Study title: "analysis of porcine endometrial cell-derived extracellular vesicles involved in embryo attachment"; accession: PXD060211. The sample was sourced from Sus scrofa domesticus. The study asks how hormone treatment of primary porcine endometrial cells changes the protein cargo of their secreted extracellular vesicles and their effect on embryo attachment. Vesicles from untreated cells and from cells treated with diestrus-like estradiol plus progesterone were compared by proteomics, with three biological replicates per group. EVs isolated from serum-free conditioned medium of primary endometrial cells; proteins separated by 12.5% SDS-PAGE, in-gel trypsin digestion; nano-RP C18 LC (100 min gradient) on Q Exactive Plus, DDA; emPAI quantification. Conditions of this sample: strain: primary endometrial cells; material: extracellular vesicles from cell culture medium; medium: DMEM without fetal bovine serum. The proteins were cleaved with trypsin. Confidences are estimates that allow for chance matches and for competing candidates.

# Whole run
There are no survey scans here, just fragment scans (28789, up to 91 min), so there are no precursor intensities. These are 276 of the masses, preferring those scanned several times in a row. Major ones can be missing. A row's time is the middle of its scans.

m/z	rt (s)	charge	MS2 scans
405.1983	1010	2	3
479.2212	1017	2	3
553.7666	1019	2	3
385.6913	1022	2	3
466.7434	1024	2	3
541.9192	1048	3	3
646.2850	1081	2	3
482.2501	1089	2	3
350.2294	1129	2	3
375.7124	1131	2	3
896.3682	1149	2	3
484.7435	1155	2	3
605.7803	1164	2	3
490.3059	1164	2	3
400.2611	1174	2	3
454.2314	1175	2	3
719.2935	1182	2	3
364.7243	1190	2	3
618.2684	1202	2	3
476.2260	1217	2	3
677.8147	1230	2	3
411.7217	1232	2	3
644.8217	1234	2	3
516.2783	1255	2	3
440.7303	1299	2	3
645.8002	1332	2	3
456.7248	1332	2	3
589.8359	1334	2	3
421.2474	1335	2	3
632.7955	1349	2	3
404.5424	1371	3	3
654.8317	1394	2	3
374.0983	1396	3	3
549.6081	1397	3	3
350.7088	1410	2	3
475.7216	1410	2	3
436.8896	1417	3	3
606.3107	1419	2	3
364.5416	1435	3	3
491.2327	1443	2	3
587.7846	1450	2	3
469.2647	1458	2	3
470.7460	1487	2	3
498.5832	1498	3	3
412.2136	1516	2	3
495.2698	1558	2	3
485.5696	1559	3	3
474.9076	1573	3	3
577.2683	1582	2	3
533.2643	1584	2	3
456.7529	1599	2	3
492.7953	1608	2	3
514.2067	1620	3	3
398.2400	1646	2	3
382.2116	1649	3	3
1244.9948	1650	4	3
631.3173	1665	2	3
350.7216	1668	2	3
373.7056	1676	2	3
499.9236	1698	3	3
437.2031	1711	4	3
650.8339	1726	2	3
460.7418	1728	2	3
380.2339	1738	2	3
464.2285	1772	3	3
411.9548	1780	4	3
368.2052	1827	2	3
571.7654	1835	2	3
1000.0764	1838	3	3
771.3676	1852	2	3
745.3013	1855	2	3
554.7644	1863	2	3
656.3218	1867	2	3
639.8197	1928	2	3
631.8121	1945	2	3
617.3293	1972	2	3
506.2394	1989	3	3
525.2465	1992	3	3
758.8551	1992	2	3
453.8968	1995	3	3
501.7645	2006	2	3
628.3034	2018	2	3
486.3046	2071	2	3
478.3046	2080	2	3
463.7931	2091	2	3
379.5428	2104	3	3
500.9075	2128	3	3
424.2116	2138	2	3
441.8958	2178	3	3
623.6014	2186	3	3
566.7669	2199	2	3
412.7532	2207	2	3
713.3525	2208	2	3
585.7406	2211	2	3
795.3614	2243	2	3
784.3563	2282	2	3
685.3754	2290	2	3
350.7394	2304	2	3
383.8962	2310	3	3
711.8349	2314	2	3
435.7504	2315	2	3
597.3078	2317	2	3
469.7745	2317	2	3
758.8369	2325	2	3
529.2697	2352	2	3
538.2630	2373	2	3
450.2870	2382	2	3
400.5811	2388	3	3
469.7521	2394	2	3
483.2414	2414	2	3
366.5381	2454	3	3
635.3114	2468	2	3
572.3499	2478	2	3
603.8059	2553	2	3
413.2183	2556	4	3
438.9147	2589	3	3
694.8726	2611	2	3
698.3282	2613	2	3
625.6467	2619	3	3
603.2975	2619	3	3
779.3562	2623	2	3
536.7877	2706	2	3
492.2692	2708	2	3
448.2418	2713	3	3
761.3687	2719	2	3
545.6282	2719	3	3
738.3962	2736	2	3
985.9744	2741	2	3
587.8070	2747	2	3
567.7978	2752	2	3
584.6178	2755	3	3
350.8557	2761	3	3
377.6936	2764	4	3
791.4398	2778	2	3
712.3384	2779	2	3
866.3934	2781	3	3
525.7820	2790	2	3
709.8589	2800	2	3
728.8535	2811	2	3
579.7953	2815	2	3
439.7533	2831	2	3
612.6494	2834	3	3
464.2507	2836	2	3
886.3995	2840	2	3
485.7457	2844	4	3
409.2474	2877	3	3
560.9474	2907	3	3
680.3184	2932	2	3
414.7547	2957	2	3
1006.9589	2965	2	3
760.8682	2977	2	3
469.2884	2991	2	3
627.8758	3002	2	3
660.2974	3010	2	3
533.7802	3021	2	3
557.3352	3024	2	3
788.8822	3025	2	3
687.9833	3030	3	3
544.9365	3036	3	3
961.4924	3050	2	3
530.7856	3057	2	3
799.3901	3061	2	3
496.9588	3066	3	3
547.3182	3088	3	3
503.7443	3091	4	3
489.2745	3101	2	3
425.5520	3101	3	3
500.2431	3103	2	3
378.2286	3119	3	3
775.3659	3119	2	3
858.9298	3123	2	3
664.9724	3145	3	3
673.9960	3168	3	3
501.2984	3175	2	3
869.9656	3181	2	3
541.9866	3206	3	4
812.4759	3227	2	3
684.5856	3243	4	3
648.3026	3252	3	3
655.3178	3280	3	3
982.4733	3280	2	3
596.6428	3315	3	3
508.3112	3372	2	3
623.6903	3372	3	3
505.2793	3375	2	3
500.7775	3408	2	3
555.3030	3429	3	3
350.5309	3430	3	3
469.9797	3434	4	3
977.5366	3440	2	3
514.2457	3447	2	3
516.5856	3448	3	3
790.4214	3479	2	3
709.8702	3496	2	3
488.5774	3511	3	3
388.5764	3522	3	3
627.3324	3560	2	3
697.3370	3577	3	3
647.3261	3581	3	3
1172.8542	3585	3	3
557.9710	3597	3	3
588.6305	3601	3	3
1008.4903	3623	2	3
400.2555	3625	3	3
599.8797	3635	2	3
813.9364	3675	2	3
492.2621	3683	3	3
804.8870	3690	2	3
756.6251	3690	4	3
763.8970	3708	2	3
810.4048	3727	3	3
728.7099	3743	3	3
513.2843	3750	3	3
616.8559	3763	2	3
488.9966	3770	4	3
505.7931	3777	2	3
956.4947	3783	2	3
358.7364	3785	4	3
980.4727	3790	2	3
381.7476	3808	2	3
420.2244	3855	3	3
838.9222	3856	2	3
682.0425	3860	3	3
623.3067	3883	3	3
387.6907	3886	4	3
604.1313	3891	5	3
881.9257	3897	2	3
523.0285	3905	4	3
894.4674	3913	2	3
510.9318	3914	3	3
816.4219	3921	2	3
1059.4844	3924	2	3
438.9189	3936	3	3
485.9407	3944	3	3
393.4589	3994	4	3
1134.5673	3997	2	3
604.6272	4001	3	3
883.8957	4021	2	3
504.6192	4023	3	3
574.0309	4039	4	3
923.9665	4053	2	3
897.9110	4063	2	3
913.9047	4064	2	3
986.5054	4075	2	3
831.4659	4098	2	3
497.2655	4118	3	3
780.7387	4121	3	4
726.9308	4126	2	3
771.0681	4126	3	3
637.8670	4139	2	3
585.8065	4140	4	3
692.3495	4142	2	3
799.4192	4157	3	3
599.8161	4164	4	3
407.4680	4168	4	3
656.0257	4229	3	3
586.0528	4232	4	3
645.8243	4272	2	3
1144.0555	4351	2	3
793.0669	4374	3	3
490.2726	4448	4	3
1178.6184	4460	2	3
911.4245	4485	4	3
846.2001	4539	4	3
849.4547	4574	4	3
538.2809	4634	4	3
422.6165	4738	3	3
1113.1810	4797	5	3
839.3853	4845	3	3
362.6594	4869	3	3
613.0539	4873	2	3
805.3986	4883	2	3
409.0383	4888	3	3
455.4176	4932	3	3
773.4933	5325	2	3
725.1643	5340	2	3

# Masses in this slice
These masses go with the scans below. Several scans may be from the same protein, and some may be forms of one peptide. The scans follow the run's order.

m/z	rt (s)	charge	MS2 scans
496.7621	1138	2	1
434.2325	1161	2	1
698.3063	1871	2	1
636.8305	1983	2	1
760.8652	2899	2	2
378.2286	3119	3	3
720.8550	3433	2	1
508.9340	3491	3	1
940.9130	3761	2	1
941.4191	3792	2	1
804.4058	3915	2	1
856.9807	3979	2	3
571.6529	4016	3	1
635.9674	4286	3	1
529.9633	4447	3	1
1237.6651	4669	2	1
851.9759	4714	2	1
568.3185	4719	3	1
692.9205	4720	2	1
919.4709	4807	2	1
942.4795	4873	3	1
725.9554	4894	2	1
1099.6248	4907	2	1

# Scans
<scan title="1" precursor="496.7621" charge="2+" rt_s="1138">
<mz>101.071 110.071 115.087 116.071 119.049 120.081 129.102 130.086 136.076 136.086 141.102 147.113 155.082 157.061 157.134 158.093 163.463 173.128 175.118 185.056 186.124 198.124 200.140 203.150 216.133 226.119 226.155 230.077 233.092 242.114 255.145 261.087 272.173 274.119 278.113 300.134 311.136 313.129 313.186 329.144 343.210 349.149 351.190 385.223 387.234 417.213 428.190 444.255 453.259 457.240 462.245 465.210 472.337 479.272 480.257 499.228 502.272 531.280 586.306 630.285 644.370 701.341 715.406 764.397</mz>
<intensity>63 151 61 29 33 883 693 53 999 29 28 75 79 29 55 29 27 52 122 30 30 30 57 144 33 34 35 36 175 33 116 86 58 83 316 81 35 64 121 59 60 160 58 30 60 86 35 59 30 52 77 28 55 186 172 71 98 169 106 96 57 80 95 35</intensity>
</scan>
Best hit: YNAGNNVIK
Conf.: 0.90
Source protein: Asparagine synthetase domain-containing protein 1 (ASNSD1, A0A4X1TNN8)
Annotation: 147.113: y1, 644.370: y6, 715.406: y7, 278.113: b2, 349.149: b3, 129.102: y1-H2O, 130.086: y1-NH3, 261.087: b2-NH3, 136.076: immonium Y

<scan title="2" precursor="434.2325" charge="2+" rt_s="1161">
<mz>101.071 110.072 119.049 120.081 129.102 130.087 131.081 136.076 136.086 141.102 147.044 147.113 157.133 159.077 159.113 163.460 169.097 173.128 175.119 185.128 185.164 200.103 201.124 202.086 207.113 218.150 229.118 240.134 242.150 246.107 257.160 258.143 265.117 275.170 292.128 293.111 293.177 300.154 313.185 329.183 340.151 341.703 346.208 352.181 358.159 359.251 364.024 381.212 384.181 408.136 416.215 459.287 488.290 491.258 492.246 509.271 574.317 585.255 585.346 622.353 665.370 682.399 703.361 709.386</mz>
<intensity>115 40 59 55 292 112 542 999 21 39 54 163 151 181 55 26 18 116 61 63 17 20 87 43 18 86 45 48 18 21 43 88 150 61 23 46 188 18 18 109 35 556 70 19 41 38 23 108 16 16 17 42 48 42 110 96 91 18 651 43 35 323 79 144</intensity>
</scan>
Best hit: SASIQYAK
Conf.: 0.99
Source protein: ADP-ribosyl cyclase/cyclic ADP-ribose hydrolase (A0A8D1Z5K7)
Annotation: 147.113: y1, 218.150: y2, 381.212: y3, 509.271: y4, 622.353: y5, 709.386: y6, 159.077: b2, 246.107: b3, 129.102: y1-H2O, 130.087: y1-NH3, 201.124: y2-NH3, 491.258: y4-H2O, 492.246: y4-NH3, 131.081: a2, 329.183: int SIQ, 101.071: immonium Q, 136.076: immonium Y

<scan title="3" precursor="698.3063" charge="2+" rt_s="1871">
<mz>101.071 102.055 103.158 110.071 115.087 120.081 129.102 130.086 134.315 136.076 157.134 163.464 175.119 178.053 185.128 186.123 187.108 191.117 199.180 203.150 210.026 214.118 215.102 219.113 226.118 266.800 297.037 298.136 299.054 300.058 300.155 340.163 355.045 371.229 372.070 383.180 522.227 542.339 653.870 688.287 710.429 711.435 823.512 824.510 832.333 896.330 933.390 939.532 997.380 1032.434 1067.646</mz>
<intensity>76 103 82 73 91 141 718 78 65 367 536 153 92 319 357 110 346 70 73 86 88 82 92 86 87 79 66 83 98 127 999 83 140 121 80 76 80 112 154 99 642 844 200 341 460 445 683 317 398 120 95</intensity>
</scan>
Best hit: ALDVTGSDDEM(ox)AR
Conf.: 0.99
Source protein: Acylamino-acid-releasing enzyme (APEH, P19205)
Annotation: 175.119: y1, 522.227: y4, 896.330: y8, 997.380: y9, 185.128: b2, 300.155: b3, 688.287: y6-CH4SO, 832.333: y8-CH4SO, 933.390: y9-CH4SO, 157.134: a2, 102.055: immonium E

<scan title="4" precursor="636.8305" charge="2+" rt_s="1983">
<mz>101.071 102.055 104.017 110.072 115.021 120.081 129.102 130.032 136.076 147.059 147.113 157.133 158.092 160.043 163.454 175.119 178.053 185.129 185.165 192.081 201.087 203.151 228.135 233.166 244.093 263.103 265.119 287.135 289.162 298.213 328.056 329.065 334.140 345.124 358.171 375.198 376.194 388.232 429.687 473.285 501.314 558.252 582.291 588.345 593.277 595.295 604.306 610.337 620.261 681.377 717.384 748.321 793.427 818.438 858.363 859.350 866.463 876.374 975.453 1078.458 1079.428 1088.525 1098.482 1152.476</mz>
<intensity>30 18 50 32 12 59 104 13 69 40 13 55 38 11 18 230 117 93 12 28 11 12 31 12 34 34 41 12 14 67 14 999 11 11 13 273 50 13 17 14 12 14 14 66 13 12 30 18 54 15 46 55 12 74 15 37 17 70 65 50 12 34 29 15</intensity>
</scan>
Best hit: ALLVQQEDSNR
Conf.: 0.99
Source protein: Serine/threonine-protein kinase Nek3 (NEK3, A0A8D1XQ29)
Annotation: 175.119: y1, 289.162: y2, 376.194: y3, 620.261: y5, 748.321: y6, 876.374: y7, 975.453: y8, 1088.525: y9, 185.129: b2, 298.213: b3, 158.092: y1-NH3, 858.363: y7-H2O, 859.350: y7-NH3, 429.687: y7-H2O(2+), 157.133: a2, 101.071: immonium Q, 102.055: immonium E

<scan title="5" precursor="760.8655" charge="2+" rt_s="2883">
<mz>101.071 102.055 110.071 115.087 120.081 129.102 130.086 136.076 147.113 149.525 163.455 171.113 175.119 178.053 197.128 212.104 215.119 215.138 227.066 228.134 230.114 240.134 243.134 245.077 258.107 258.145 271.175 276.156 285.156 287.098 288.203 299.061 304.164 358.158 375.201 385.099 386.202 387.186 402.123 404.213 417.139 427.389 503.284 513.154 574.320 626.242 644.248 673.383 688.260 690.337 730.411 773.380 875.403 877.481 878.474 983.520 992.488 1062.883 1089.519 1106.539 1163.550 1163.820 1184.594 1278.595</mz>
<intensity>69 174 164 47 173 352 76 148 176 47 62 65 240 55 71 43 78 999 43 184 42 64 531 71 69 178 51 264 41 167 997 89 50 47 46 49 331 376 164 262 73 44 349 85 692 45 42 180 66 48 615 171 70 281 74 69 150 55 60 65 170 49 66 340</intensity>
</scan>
Best hit: IEDGNDFGVAVQEK
Conf.: 0.99
Source protein: Proteasome activator complex subunit 2 (PSME2, Q863Z0)
Annotation: 147.113: y1, 276.156: y2, 404.213: y3, 503.284: y4, 574.320: y5, 673.383: y6, 730.411: y7, 877.481: y8, 992.488: y9, 1106.539: y10, 1163.550: y11, 1278.595: y12, 243.134: b2, 358.158: b3, 644.248: b6, 129.102: y1-H2O, 130.086: y1-NH3, 258.145: y2-H2O, 386.202: y3-H2O, 387.186: y3-NH3, 1089.519: y10-NH3, 626.242: b6-H2O, 215.138: a2, 171.113: int VA, 227.066: int ED-H2O, 228.134: int VQ, 230.114: int QE-CO, 245.077: int ED, 258.107: int QE, 287.098: int DGN, 304.164: int FGV, 375.201: int FGVA, 402.123: int DGND, 101.071: immonium Q, 102.055: immonium E, 120.081: immonium F

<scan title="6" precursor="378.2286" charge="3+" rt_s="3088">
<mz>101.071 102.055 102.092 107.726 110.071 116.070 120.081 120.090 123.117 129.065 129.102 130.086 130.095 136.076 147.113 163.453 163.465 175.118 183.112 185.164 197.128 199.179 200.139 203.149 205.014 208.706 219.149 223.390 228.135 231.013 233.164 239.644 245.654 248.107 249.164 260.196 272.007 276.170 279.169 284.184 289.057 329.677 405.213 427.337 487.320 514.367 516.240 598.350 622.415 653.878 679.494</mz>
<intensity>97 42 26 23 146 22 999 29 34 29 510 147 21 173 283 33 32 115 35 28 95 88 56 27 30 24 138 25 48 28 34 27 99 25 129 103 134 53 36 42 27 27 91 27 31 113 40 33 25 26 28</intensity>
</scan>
Best hit: no confident match

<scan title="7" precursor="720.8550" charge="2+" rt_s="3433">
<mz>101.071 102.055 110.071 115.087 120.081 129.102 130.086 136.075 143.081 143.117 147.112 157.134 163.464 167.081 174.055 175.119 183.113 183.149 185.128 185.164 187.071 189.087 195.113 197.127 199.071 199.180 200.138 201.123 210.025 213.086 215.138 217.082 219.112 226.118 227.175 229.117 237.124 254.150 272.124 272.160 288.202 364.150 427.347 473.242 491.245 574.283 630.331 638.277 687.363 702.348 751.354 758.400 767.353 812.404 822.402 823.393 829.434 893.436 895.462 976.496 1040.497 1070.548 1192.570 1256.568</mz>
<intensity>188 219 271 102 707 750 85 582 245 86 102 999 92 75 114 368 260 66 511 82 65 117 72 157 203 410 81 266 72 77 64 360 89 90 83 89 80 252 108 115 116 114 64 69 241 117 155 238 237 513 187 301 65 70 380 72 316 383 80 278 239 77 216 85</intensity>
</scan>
Best hit: ALSEFAALM(ox)NTEK
Conf.: 0.99
Source protein: CD109 molecule (A0A8D1YUA6)
Annotation: 147.112: y1, 491.245: y4, 638.277: y5, 751.354: y6, 822.402: y7, 893.436: y8, 1040.497: y9, 1256.568: y11, 185.128: b2, 272.160: b3, 129.102: y1-H2O, 130.086: y1-NH3, 473.242: y4-H2O, 574.283: y5-CH4SO, 687.363: y6-CH4SO, 758.400: y7-CH4SO, 829.434: y8-CH4SO, 254.150: b3-H2O, 157.134: a2, 364.150: int SEF, 102.055: immonium E, 120.081: immonium F

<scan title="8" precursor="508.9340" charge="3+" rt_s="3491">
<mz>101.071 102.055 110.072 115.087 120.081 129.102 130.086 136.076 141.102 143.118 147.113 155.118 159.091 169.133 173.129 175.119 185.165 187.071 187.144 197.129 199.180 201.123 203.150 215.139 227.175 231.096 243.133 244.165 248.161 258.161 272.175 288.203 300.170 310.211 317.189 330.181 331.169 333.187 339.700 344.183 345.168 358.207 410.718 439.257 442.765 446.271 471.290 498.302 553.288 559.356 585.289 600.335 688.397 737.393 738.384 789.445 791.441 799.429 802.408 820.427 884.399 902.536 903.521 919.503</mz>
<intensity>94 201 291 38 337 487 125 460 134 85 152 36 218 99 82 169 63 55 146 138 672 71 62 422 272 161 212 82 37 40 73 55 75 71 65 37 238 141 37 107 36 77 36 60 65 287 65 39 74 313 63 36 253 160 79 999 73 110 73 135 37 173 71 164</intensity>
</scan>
Best hit: IEIWVM(ox)HEIGGPK
Conf.: 0.99
Source protein: ADP-ribosyl cyclase/cyclic ADP-ribose hydrolase (A0A8D1Z5K7)
Annotation: 147.113: y1, 244.165: y2, 358.207: y4, 471.290: y5, 600.335: y6, 737.393: y7, 585.289: y10(2+), 243.133: b2, 129.102: y1-H2O, 130.086: y1-NH3, 820.427: y8-CH4SO, 919.503: y9-CH4SO, 553.288: y10-CH4SO(2+), 215.139: a2, 102.055: immonium E, 110.072: immonium H, 159.091: immonium W
Another precursor seems to contribute: ILTEIIASR (2+, m/z 508.31): 175.119: y1, 227.175: b2, 333.187: y3, 446.271: y4, 559.356: y5, 688.397: y6, 789.445: y7

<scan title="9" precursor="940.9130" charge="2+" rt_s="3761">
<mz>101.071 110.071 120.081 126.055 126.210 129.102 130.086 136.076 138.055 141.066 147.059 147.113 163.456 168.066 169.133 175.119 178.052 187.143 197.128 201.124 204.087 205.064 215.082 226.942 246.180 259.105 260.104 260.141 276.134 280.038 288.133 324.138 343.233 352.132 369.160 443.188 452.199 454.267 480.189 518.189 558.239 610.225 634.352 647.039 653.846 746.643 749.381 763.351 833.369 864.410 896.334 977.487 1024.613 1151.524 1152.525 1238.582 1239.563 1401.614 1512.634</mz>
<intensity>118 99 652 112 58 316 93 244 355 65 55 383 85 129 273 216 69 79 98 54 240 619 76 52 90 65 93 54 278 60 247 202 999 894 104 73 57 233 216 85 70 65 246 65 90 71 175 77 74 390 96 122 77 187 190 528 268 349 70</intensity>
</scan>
Best hit: M[+15.9949]GFQYSC[+71.0371]IDDYQPVK
Conf.: 0.90
Source protein: ADP-ribosyl cyclase/cyclic ADP-ribose hydrolase (A0A8D1Z5K7)
Annotation: 147.113: y1, 246.180: y2, 343.233: y3, 634.352: y5, 749.381: y6, 864.410: y7, 977.487: y8, 1151.524: y9, 1238.582: y10, 1401.614: y11, 205.064: b2, 352.132: b3, 480.189: b4, 129.102: y1-H2O, 130.086: y1-NH3, 454.267: y4-NH3, 141.066: b2-CH4SO, 288.133: b3-CH4SO, 324.138: a3, 169.133: int PV-CO, 197.128: int PV, 276.134: int FQ, 518.189: int C[+71.0371]IDD, 101.071: immonium Q, 120.081: immonium F, 136.076: immonium Y, 1152.525: y9 M+1

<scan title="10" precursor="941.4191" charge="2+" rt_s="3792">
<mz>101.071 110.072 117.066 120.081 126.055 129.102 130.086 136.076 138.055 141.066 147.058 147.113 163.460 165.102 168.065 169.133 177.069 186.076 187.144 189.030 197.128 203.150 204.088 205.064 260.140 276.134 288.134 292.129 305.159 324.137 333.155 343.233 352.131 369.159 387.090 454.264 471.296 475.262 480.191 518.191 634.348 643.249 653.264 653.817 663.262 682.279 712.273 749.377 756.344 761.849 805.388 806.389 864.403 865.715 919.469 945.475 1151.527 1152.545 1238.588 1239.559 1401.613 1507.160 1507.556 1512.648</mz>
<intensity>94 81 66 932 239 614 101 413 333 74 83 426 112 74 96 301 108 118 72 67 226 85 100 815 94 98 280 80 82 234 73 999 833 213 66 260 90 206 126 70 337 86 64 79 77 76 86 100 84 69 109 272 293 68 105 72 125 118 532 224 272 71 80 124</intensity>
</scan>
Best hit: M[+15.9949]GFQYSC[+71.0371]IDDYQPVK at M+1
Conf.: 0.90
Source protein: ADP-ribosyl cyclase/cyclic ADP-ribose hydrolase (A0A8D1Z5K7)
Annotation: 147.113: y1, 343.233: y3, 471.296: y4, 634.348: y5, 749.377: y6, 864.403: y7, 1151.527: y9, 1238.588: y10, 1401.613: y11, 205.064: b2, 352.131: b3, 480.191: b4, 643.249: b5, 129.102: y1-H2O, 130.086: y1-NH3, 454.264: y4-NH3, 1512.648: y12-NH3, 756.344: y12-H2O(2+), 141.066: b2-CH4SO, 288.134: b3-CH4SO, 712.273: b6-H2O, 177.069: a2, 324.137: a3, 169.133: int PV-CO, 197.128: int PV, 276.134: int FQ, 292.129: int QY, 333.155: int GFQ, 518.191: int C[+71.0371]IDD, 101.071: immonium Q, 120.081: immonium F, 136.076: immonium Y

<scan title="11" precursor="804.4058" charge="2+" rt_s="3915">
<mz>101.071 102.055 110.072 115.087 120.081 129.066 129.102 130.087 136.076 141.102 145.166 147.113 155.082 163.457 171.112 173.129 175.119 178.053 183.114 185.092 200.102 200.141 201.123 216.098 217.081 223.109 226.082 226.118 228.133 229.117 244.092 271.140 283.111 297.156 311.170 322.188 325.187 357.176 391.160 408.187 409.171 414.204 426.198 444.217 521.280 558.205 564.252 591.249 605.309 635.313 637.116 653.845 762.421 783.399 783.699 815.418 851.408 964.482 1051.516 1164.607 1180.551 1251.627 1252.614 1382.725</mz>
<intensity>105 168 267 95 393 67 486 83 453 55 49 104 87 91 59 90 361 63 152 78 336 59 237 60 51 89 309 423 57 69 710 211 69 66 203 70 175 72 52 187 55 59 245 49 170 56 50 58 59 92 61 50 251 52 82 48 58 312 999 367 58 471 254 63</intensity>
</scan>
Best hit: ENISISSDQLAQFR
Conf.: 0.99
Source protein: Carbonic anhydrase (CA1, A0A8D0JYP3)
Annotation: 175.119: y1, 322.188: y2, 521.280: y4, 762.421: y6, 964.482: y8, 1051.516: y9, 1164.607: y10, 1251.627: y11, 244.092: b2, 357.176: b3, 226.082: b2-H2O, 426.198: b4-H2O, 102.055: a1, 216.098: a2, 173.129: int IS-CO, 183.114: int IS-H2O, 200.102: int AQ, 200.141: int NI-CO, 201.123: int IS, 228.133: int NI, 101.071: immonium Q, 120.081: immonium F

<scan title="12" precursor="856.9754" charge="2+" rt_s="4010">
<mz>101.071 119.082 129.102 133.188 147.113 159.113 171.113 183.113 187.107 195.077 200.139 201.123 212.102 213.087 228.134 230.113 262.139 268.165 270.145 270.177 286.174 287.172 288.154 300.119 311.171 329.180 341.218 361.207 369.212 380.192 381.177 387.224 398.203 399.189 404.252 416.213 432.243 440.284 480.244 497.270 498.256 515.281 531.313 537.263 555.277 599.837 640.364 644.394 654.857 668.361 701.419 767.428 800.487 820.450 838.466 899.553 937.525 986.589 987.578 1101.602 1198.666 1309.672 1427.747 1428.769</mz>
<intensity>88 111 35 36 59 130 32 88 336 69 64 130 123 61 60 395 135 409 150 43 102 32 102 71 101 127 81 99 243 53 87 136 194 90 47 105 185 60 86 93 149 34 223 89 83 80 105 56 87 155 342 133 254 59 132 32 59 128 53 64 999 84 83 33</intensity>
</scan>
Best hit: VSVTQPDSVVGIVAVDK
Conf.: 0.99
Source protein: CD109 molecule (A0A8D1YUA6)
Annotation: 147.113: y1, 262.139: y2, 361.207: y3, 432.243: y4, 531.313: y5, 644.394: y6, 701.419: y7, 800.487: y8, 899.553: y9, 986.589: y10, 1101.602: y11, 1198.666: y12, 599.837: y12(2+), 187.107: b2, 286.174: b3, 387.224: b4, 515.281: b5, 129.102: y1-H2O, 654.857: y13-H2O(2+), 268.165: b3-H2O, 369.212: b4-H2O, 497.270: b5-H2O, 498.256: b5-NH3, 159.113: a2, 171.113: int GI, 183.113: int VT-H2O, 201.123: int VT, 212.102: int TQ-H2O, 213.087: int PD, 230.113: int TQ, 270.145: int SVT-H2O, 288.154: int SVT, 300.119: int PDS, 311.171: int VTQ-H2O, 329.180: int VTQ, 341.218: int GIVA, 399.189: int PDSV, 416.213: int SVTQ, 555.277: int PDSVVG, 101.071: immonium Q

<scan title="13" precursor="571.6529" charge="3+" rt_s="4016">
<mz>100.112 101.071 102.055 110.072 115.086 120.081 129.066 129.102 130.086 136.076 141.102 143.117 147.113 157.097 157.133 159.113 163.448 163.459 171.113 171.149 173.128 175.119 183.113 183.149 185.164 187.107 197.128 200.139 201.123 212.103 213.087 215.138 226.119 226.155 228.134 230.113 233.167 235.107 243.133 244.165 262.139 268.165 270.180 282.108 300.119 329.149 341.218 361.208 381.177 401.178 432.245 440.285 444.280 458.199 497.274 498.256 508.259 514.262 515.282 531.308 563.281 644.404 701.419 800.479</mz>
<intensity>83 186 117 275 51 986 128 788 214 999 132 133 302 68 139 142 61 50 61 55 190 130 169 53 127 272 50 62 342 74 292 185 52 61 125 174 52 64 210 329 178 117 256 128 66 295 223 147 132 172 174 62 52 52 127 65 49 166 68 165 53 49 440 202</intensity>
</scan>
Same neutral mass as scan 12, in a different charge state and at about the same time. Recurring here: scan 12's y1, y2, y3, y4, y5, y6, y7 and y8.
Best hit: VSVTQPDSVVGIVAVDK
Conf.: 0.99
Source protein: CD109 molecule (A0A8D1YUA6)
Annotation: 147.113: y1, 262.139: y2, 361.208: y3, 432.245: y4, 531.308: y5, 644.404: y6, 701.419: y7, 800.479: y8, 187.107: b2, 515.282: b5, 129.102: y1-H2O, 130.086: y1-NH3, 268.165: b3-H2O, 497.274: b5-H2O, 498.256: b5-NH3, 159.113: a2, 270.180: int VGI, 282.108: int PDS-H2O, 300.119: int PDS, 341.218: int GIVA, 101.071: immonium Q

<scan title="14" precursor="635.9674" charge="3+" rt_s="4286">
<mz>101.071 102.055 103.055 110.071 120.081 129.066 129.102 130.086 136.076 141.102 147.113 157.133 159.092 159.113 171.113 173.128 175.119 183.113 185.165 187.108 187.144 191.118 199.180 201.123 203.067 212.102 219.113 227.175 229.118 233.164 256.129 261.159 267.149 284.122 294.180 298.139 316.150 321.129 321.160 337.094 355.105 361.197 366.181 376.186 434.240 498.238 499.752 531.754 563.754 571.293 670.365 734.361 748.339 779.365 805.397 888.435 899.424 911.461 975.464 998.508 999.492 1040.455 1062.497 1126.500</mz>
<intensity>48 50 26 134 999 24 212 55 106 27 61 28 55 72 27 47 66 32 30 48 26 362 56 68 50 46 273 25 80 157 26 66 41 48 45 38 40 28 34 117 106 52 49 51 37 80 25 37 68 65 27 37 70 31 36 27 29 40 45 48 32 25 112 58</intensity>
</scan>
Best hit: AFFLDSVSSM(ox)AVHGM(ox)FK
Conf.: 0.99
Source protein: CD109 molecule (A0A8D1YUA6)
Annotation: 147.113: y1, 294.180: y2, 498.238: y4, 734.361: y6, 805.397: y7, 1126.500: y10, 563.754: y10(2+), 219.113: b2, 366.181: b3, 129.102: y1-H2O, 130.086: y1-NH3, 434.240: y4-CH4SO, 670.365: y6-CH4SO, 888.435: y8-CH4SO, 975.464: y9-CH4SO, 1062.497: y10-CH4SO, 531.754: y10-CH4SO(2+), 191.118: a2, 159.113: int SV-CO, 171.113: int AV, 187.108: int SV, 201.123: int LD-CO, 203.067: int DS, 229.118: int LD, 233.164: int FL-CO, 261.159: int FL, 298.139: int LDS-H2O, 316.150: int LDS, 376.186: int FLD, 110.071: immonium H, 120.081: immonium F

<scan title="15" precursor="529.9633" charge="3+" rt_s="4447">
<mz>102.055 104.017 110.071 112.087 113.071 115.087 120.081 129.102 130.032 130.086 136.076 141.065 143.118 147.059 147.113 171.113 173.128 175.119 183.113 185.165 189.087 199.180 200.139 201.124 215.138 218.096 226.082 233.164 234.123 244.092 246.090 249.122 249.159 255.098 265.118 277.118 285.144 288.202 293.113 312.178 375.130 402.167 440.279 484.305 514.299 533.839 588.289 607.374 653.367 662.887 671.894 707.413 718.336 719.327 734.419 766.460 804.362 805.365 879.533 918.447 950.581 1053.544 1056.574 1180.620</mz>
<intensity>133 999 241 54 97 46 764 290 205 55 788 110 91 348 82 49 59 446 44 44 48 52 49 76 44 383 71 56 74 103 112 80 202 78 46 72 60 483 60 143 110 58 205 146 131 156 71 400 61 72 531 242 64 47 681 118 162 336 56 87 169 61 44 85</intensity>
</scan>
Best hit: C[+71.0371]AEFVALLRPELR
Conf.: 0.90
Source protein: ADP-ribosyl cyclase/cyclic ADP-ribose hydrolase (A0A8D1Z5K7)
Annotation: 175.119: y1, 288.202: y2, 514.299: y4, 484.305: y8(2+), 533.839: y9(2+), 607.374: y10(2+), 671.894: y11(2+), 707.413: y12(2+), 246.090: b2, 375.130: b3, 653.367: y5-NH3, 766.460: y6-NH3, 879.533: y7-NH3, 950.581: y8-NH3, 662.887: y11-H2O(2+), 147.059: a1, 218.096: a2, 143.118: int VA-CO, 171.113: int VA, 249.122: int EF-CO, 277.118: int EF, 102.055: immonium E, 112.087: immonium R-NH3, 120.081: immonium F

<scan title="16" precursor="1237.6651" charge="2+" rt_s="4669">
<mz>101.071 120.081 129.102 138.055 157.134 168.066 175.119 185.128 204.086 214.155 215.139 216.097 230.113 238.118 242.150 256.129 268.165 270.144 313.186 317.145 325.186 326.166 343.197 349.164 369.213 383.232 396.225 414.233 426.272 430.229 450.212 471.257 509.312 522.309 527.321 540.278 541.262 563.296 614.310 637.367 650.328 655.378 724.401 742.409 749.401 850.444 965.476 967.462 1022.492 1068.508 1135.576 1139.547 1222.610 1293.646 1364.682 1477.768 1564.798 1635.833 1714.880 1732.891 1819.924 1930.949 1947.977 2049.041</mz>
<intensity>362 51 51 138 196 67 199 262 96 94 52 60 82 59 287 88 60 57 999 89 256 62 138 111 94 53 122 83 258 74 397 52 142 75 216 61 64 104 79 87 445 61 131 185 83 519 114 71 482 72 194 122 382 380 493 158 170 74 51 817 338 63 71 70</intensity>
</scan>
Best hit: AIQLTQSPASLAASLGDTVSITC[+71.0371]R
Conf.: 0.90
Source protein: Ig-like domain-containing protein (A0A287AA42)
Annotation: 175.119: y1, 349.164: y2, 450.212: y3, 563.296: y4, 650.328: y5, 749.401: y6, 850.444: y7, 965.476: y8, 1022.492: y9, 1135.576: y10, 1222.610: y11, 1293.646: y12, 1364.682: y13, 1477.768: y14, 1564.798: y15, 1635.833: y16, 1732.891: y17, 1819.924: y18, 1947.977: y19, 2049.041: y20, 185.128: b2, 313.186: b3, 426.272: b4, 527.321: b5, 655.378: b6, 742.409: b7, 1714.880: y17-H2O, 1930.949: y19-NH3, 509.312: b5-H2O, 637.367: b6-H2O, 724.401: b7-H2O, 157.134: a2, 214.155: int IQ-CO, 215.139: int LT, 216.097: int QS, 230.113: int TQ, 238.118: int SPA-H2O, 242.150: int IQ, 256.129: int SPA, 317.145: int TQS, 325.186: int QLT-H2O, 343.197: int QLT, 369.213: int PASL, 430.229: int LTQS, 471.257: int QLTQ, 101.071: immonium Q

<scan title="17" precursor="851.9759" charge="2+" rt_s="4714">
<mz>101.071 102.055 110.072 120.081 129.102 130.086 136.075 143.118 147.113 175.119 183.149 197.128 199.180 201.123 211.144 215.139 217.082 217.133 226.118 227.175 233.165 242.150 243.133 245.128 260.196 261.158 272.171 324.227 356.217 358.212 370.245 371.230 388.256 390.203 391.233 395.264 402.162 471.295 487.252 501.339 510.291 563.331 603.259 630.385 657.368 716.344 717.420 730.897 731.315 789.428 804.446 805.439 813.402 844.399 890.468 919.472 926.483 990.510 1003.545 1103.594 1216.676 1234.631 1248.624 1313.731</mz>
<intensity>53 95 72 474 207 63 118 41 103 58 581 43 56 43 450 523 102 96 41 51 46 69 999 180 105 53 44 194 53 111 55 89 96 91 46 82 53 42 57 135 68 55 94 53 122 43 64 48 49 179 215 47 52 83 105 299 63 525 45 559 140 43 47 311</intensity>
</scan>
Best hit: IEFPILADSSELQLK
Conf.: 0.90
Source protein: CD109 molecule (A0A8D1YUA6)
Annotation: 147.113: y1, 260.196: y2, 388.256: y3, 501.339: y4, 630.385: y5, 717.420: y6, 804.446: y7, 919.472: y8, 990.510: y9, 1103.594: y10, 1216.676: y11, 1313.731: y12, 657.368: y12(2+), 730.897: y13(2+), 243.133: b2, 390.203: b3, 487.252: b4, 129.102: y1-H2O, 130.086: y1-NH3, 370.245: y3-H2O, 371.230: y3-NH3, 215.139: a2, 183.149: int PI-CO, 199.180: int IL-CO, 211.144: int PI, 217.082: int SE, 217.133: int FP-CO, 227.175: int IL, 242.150: int LQ, 245.128: int FP, 324.227: int PIL, 358.212: int FPI, 395.264: int PILA, 471.295: int FPIL, 510.291: int PILAD, 101.071: immonium Q, 102.055: immonium E, 120.081: immonium F

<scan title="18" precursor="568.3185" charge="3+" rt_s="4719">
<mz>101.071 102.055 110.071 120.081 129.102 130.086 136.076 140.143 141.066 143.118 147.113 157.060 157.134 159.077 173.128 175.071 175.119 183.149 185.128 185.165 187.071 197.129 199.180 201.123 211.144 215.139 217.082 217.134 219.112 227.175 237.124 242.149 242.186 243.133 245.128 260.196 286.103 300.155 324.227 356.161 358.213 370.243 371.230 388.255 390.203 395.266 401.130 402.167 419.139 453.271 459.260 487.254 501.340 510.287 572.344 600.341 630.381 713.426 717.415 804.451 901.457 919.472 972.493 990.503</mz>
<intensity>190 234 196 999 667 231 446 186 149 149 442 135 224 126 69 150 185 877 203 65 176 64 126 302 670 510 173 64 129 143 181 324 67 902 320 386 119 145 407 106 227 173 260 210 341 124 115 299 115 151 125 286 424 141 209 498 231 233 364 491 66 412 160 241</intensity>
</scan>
The same neutral mass as scan 17, in a different charge state and at about the same time. The peaks in common include scan 17's y2, y3, y4, y5, y6, y7, y8 and y9.
Best hit: IEFPILADSSELQLK
Conf.: 0.90
Source protein: CD109 molecule (A0A8D1YUA6)
Annotation: 147.113: y1, 260.196: y2, 388.255: y3, 501.340: y4, 630.381: y5, 717.415: y6, 804.451: y7, 919.472: y8, 990.503: y9, 243.133: b2, 390.203: b3, 487.254: b4, 600.341: b5, 713.426: b6, 129.102: y1-H2O, 130.086: y1-NH3, 242.186: y2-H2O, 370.243: y3-H2O, 371.230: y3-NH3, 901.457: y8-H2O, 972.493: y9-H2O, 215.139: a2, 459.260: a4, 572.344: a5, 157.060: int SS-H2O, 157.134: int LA-CO, 159.077: int AD-CO, 175.071: int SS, 183.149: int PI-CO, 185.128: int LA, 187.071: int AD, 199.180: int IL-CO, 211.144: int PI, 217.082: int SE, 217.134: int FP-CO, 227.175: int IL, 242.149: int LQ, 245.128: int FP, 300.155: int LAD, 324.227: int PIL, 358.213: int FPI, 395.266: int PILA, 419.139: int DSSE, 101.071: immonium Q, 102.055: immonium E, 120.081: immonium F

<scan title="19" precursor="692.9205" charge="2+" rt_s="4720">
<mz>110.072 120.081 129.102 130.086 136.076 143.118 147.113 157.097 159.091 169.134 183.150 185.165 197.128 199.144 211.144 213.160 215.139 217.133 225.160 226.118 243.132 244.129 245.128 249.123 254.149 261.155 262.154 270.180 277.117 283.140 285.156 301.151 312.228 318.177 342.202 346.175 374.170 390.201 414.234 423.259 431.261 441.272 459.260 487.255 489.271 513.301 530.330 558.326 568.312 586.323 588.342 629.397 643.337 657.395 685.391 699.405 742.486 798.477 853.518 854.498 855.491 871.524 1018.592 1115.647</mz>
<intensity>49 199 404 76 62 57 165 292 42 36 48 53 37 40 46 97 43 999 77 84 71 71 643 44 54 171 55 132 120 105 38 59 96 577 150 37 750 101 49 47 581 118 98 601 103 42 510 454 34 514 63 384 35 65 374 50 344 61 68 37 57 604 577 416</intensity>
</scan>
Best hit: VGLPFELVVIGNK
Conf.: 0.90
Source protein: CD109 molecule (A0A8D1YUA6)
Annotation: 147.113: y1, 261.155: y2, 318.177: y3, 431.261: y4, 530.330: y5, 629.397: y6, 742.486: y7, 871.524: y8, 1018.592: y9, 1115.647: y10, 558.326: y10(2+), 157.097: b2, 270.180: b3, 855.491: b8, 130.086: y1-NH3, 244.129: y2-NH3, 301.151: y3-NH3, 414.234: y4-NH3, 513.301: y5-NH3, 853.518: y8-H2O, 854.498: y8-NH3, 129.102: a2, 183.150: int LP-CO, 185.165: int LV-CO, 199.144: int VV, 211.144: int LP, 213.160: int LV, 215.139: int EL-CO, 217.133: int PF-CO, 243.132: int EL, 245.128: int PF, 249.123: int FE-CO, 277.117: int FE, 285.156: int IGN, 312.228: int LVV, 342.202: int ELV, 374.170: int PFE, 390.201: int FEL, 441.272: int ELVV, 487.255: int LPFE, 489.271: int FELV, 586.323: int PFELV, 685.391: int PFELVV, 120.081: immonium F

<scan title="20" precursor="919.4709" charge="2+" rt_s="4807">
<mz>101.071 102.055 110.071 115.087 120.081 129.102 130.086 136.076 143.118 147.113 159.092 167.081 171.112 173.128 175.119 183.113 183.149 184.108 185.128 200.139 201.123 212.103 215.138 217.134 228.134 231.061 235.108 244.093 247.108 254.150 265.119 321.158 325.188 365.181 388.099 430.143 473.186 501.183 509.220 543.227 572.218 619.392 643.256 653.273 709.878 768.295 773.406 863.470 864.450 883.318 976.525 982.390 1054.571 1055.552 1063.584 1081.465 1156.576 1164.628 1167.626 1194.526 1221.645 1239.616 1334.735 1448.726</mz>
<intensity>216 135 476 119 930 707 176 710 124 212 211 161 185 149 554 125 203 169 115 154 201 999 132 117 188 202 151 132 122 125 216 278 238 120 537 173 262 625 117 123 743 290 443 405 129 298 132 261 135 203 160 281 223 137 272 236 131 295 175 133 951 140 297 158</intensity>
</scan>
Best hit: EYPNLGTSLEDAFLLR
Conf.: 0.99
Source protein: Alpha tocopherol transfer protein like (TTPAL, A0A5G2R4K2)
Annotation: 175.119: y1, 619.392: y5, 863.470: y7, 1063.584: y9, 1164.628: y10, 1221.645: y11, 1334.735: y12, 773.406: y14(2+), 102.055: a1, 265.119: a2, 325.188: int PNL, 120.081: immonium F, 136.076: immonium Y

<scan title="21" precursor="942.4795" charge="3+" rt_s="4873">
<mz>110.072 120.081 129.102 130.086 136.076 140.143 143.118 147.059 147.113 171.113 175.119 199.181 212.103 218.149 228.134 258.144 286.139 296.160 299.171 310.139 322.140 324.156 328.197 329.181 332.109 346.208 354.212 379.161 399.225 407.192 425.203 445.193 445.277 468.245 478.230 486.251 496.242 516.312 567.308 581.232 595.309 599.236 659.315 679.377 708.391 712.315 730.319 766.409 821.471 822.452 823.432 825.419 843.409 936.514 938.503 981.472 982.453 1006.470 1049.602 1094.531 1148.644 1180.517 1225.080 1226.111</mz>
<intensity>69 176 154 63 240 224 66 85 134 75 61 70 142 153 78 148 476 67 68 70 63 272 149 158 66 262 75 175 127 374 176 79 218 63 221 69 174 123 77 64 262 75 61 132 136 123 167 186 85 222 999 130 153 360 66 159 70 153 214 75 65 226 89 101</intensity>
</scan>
Best hit: DGILSDEIYC[+71.0371]PPETAVLLGSYAVQAK at M+2
Conf.: 0.90
Source protein: Ezrin (EZR, A0A4X1VVJ4)
Annotation: 147.113: y1, 218.149: y2, 346.208: y3, 445.277: y4, 516.312: y5, 679.377: y6, 766.409: y7, 823.432: y8, 936.514: y9, 1049.602: y10, 822.452: y16(2+), 286.139: b3, 399.225: b4, 486.251: b5, 730.319: b7, 843.409: b8, 1006.470: b9, 1180.517: b10, 129.102: y1-H2O, 130.086: y1-NH3, 328.197: y3-H2O, 329.181: y3-NH3, 468.245: b5-H2O, 712.315: b7-H2O, 258.144: a3, 143.118: int GI-CO, 171.113: int GI, 228.134: int VQ, 299.171: int AVQ, 322.140: int SYA, 324.156: int PPE, 332.109: int SDE, 379.161: int GSYA, 425.203: int PPET, 445.193: int LSDE, 496.242: int PPETA, 595.309: int PPETAV, 136.076: immonium Y

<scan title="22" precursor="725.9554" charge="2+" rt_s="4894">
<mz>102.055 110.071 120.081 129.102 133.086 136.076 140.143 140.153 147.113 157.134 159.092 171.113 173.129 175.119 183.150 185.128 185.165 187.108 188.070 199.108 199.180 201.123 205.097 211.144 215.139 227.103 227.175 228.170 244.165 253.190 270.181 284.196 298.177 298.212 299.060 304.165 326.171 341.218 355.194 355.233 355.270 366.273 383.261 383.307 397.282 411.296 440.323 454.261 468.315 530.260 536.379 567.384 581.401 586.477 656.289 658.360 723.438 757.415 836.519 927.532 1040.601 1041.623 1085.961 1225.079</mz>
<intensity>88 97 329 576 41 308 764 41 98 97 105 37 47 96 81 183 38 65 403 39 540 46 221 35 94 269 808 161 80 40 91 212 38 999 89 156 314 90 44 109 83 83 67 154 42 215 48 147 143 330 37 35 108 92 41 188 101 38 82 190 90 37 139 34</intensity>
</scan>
Best hit: ILALLGLVKPEVW
Conf.: 0.99
Source protein: Proteasome activator complex subunit 2 (PSME2, Q863Z0)
Annotation: 205.097: y1, 304.165: y2, 530.260: y4, 658.360: y5, 927.532: y8, 227.175: b2, 298.212: b3, 411.296: b4, 581.401: b6, 199.180: a2, 270.181: int GLV, 284.196: int LLG, 326.171: int PEV, 355.194: int KPE, 355.233: int ALLG, 397.282: int LLGL, 102.055: immonium E, 159.092: immonium W

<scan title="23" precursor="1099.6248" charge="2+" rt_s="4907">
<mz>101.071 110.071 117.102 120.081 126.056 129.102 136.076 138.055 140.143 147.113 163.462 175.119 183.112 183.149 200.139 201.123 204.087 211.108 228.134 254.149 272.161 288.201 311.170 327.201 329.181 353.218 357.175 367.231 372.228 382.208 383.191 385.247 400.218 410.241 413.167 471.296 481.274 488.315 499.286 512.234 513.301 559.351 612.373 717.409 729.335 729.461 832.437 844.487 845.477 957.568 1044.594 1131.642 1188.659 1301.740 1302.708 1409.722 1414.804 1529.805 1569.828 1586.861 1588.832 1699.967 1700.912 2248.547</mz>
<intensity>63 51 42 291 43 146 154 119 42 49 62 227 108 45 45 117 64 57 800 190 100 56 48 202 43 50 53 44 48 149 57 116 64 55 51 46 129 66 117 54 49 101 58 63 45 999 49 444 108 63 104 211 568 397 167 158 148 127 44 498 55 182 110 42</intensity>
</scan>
Best hit: VQVTAIGDILGSSIN(deam)GLASLIR
Conf.: 0.99
Source protein: CD109 molecule (A0A8D1YUA6)
Annotation: 175.119: y1, 288.201: y2, 488.315: y4, 559.351: y5, 729.461: y7, 844.487: y8, 957.568: y9, 1044.594: y10, 1131.642: y11, 1188.659: y12, 1301.740: y13, 1414.804: y14, 1586.861: y16, 1699.967: y17, 228.134: b2, 327.201: b3, 499.286: b5, 612.373: b6, 471.296: y4-NH3, 1569.828: y16-NH3, 211.108: b2-NH3, 410.241: b4-H2O, 481.274: b5-H2O, 200.139: a2, 183.112: int VT-H2O, 201.123: int VT, 254.149: int VTA-H2O, 272.161: int VTA, 311.170: int QVT-H2O, 329.181: int QVT, 357.175: int AIGD, 400.218: int QVTA, 101.071: immonium Q

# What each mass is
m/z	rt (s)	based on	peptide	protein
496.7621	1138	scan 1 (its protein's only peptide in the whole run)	YNAGNNVIK	ASNSD1 (rests on one peptide)
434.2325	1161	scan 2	SASIQYAK	ADP-ribosyl cyclase/cyclic ADP-ribose hydrolase (A0A8D1Z5K7)
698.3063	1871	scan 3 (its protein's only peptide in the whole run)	ALDVTGSDDEM(ox)AR	APEH (rests on one peptide)
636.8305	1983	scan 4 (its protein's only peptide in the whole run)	ALLVQQEDSNR	NEK3 (rests on one peptide)
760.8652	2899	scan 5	IEDGNDFGVAVQEK	PSME2
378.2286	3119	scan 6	unassigned	-
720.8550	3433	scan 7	ALSEFAALM(ox)NTEK	CD109 molecule (A0A8D1YUA6)
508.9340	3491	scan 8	IEIWVM(ox)HEIGGPK	ADP-ribosyl cyclase/cyclic ADP-ribose hydrolase (A0A8D1Z5K7)
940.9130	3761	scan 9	M[+15.9949]GFQYSC[+71.0371]IDDYQPVK	ADP-ribosyl cyclase/cyclic ADP-ribose hydrolase (A0A8D1Z5K7)
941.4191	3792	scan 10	M[+15.9949]GFQYSC[+71.0371]IDDYQPVK at M+1	ADP-ribosyl cyclase/cyclic ADP-ribose hydrolase (A0A8D1Z5K7)
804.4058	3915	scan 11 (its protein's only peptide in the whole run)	ENISISSDQLAQFR	CA1 (rests on one peptide)
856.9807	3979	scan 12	VSVTQPDSVVGIVAVDK	CD109 molecule (A0A8D1YUA6)
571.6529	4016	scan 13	VSVTQPDSVVGIVAVDK	CD109 molecule (A0A8D1YUA6)
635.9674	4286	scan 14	AFFLDSVSSM(ox)AVHGM(ox)FK	CD109 molecule (A0A8D1YUA6)
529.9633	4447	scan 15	C[+71.0371]AEFVALLRPELR	ADP-ribosyl cyclase/cyclic ADP-ribose hydrolase (A0A8D1Z5K7)
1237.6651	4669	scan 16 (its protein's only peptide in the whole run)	AIQLTQSPASLAASLGDTVSITC[+71.0371]R	Ig-like domain-containing protein (A0A287AA42) (rests on one peptide)
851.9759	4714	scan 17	IEFPILADSSELQLK	CD109 molecule (A0A8D1YUA6)
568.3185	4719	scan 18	IEFPILADSSELQLK	CD109 molecule (A0A8D1YUA6)
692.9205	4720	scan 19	VGLPFELVVIGNK	CD109 molecule (A0A8D1YUA6)
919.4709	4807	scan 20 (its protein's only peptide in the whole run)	EYPNLGTSLEDAFLLR	TTPAL (rests on one peptide)
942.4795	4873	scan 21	DGILSDEIYC[+71.0371]PPETAVLLGSYAVQAK at M+2	EZR
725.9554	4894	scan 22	ILALLGLVKPEVW	PSME2
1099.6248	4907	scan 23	VQVTAIGDILGSSIN(deam)GLASLIR	CD109 molecule (A0A8D1YUA6)

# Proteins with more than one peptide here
- Scans 2, 8, 9, 10 and 15: 4 peptides of ADP-ribosyl cyclase/cyclic ADP-ribose hydrolase (A0A8D1Z5K7). These scans cover residues 56-68, 179-186, 227-239 and 258-272 of its 323 residues.
- Scans 5 and 22: 2 peptides of Proteasome activator complex subunit 2 (PSME2, Q863Z0). These scans cover residues 100-112 and 132-145 of its 239 residues.
- Scans 7, 12, 13, 14, 17, 18, 19 and 23: 6 peptides of CD109 molecule (A0A8D1YUA6). These scans cover residues 430-461, 479-491, 578-594, 896-917 and 1191-1203 of its 1450 residues.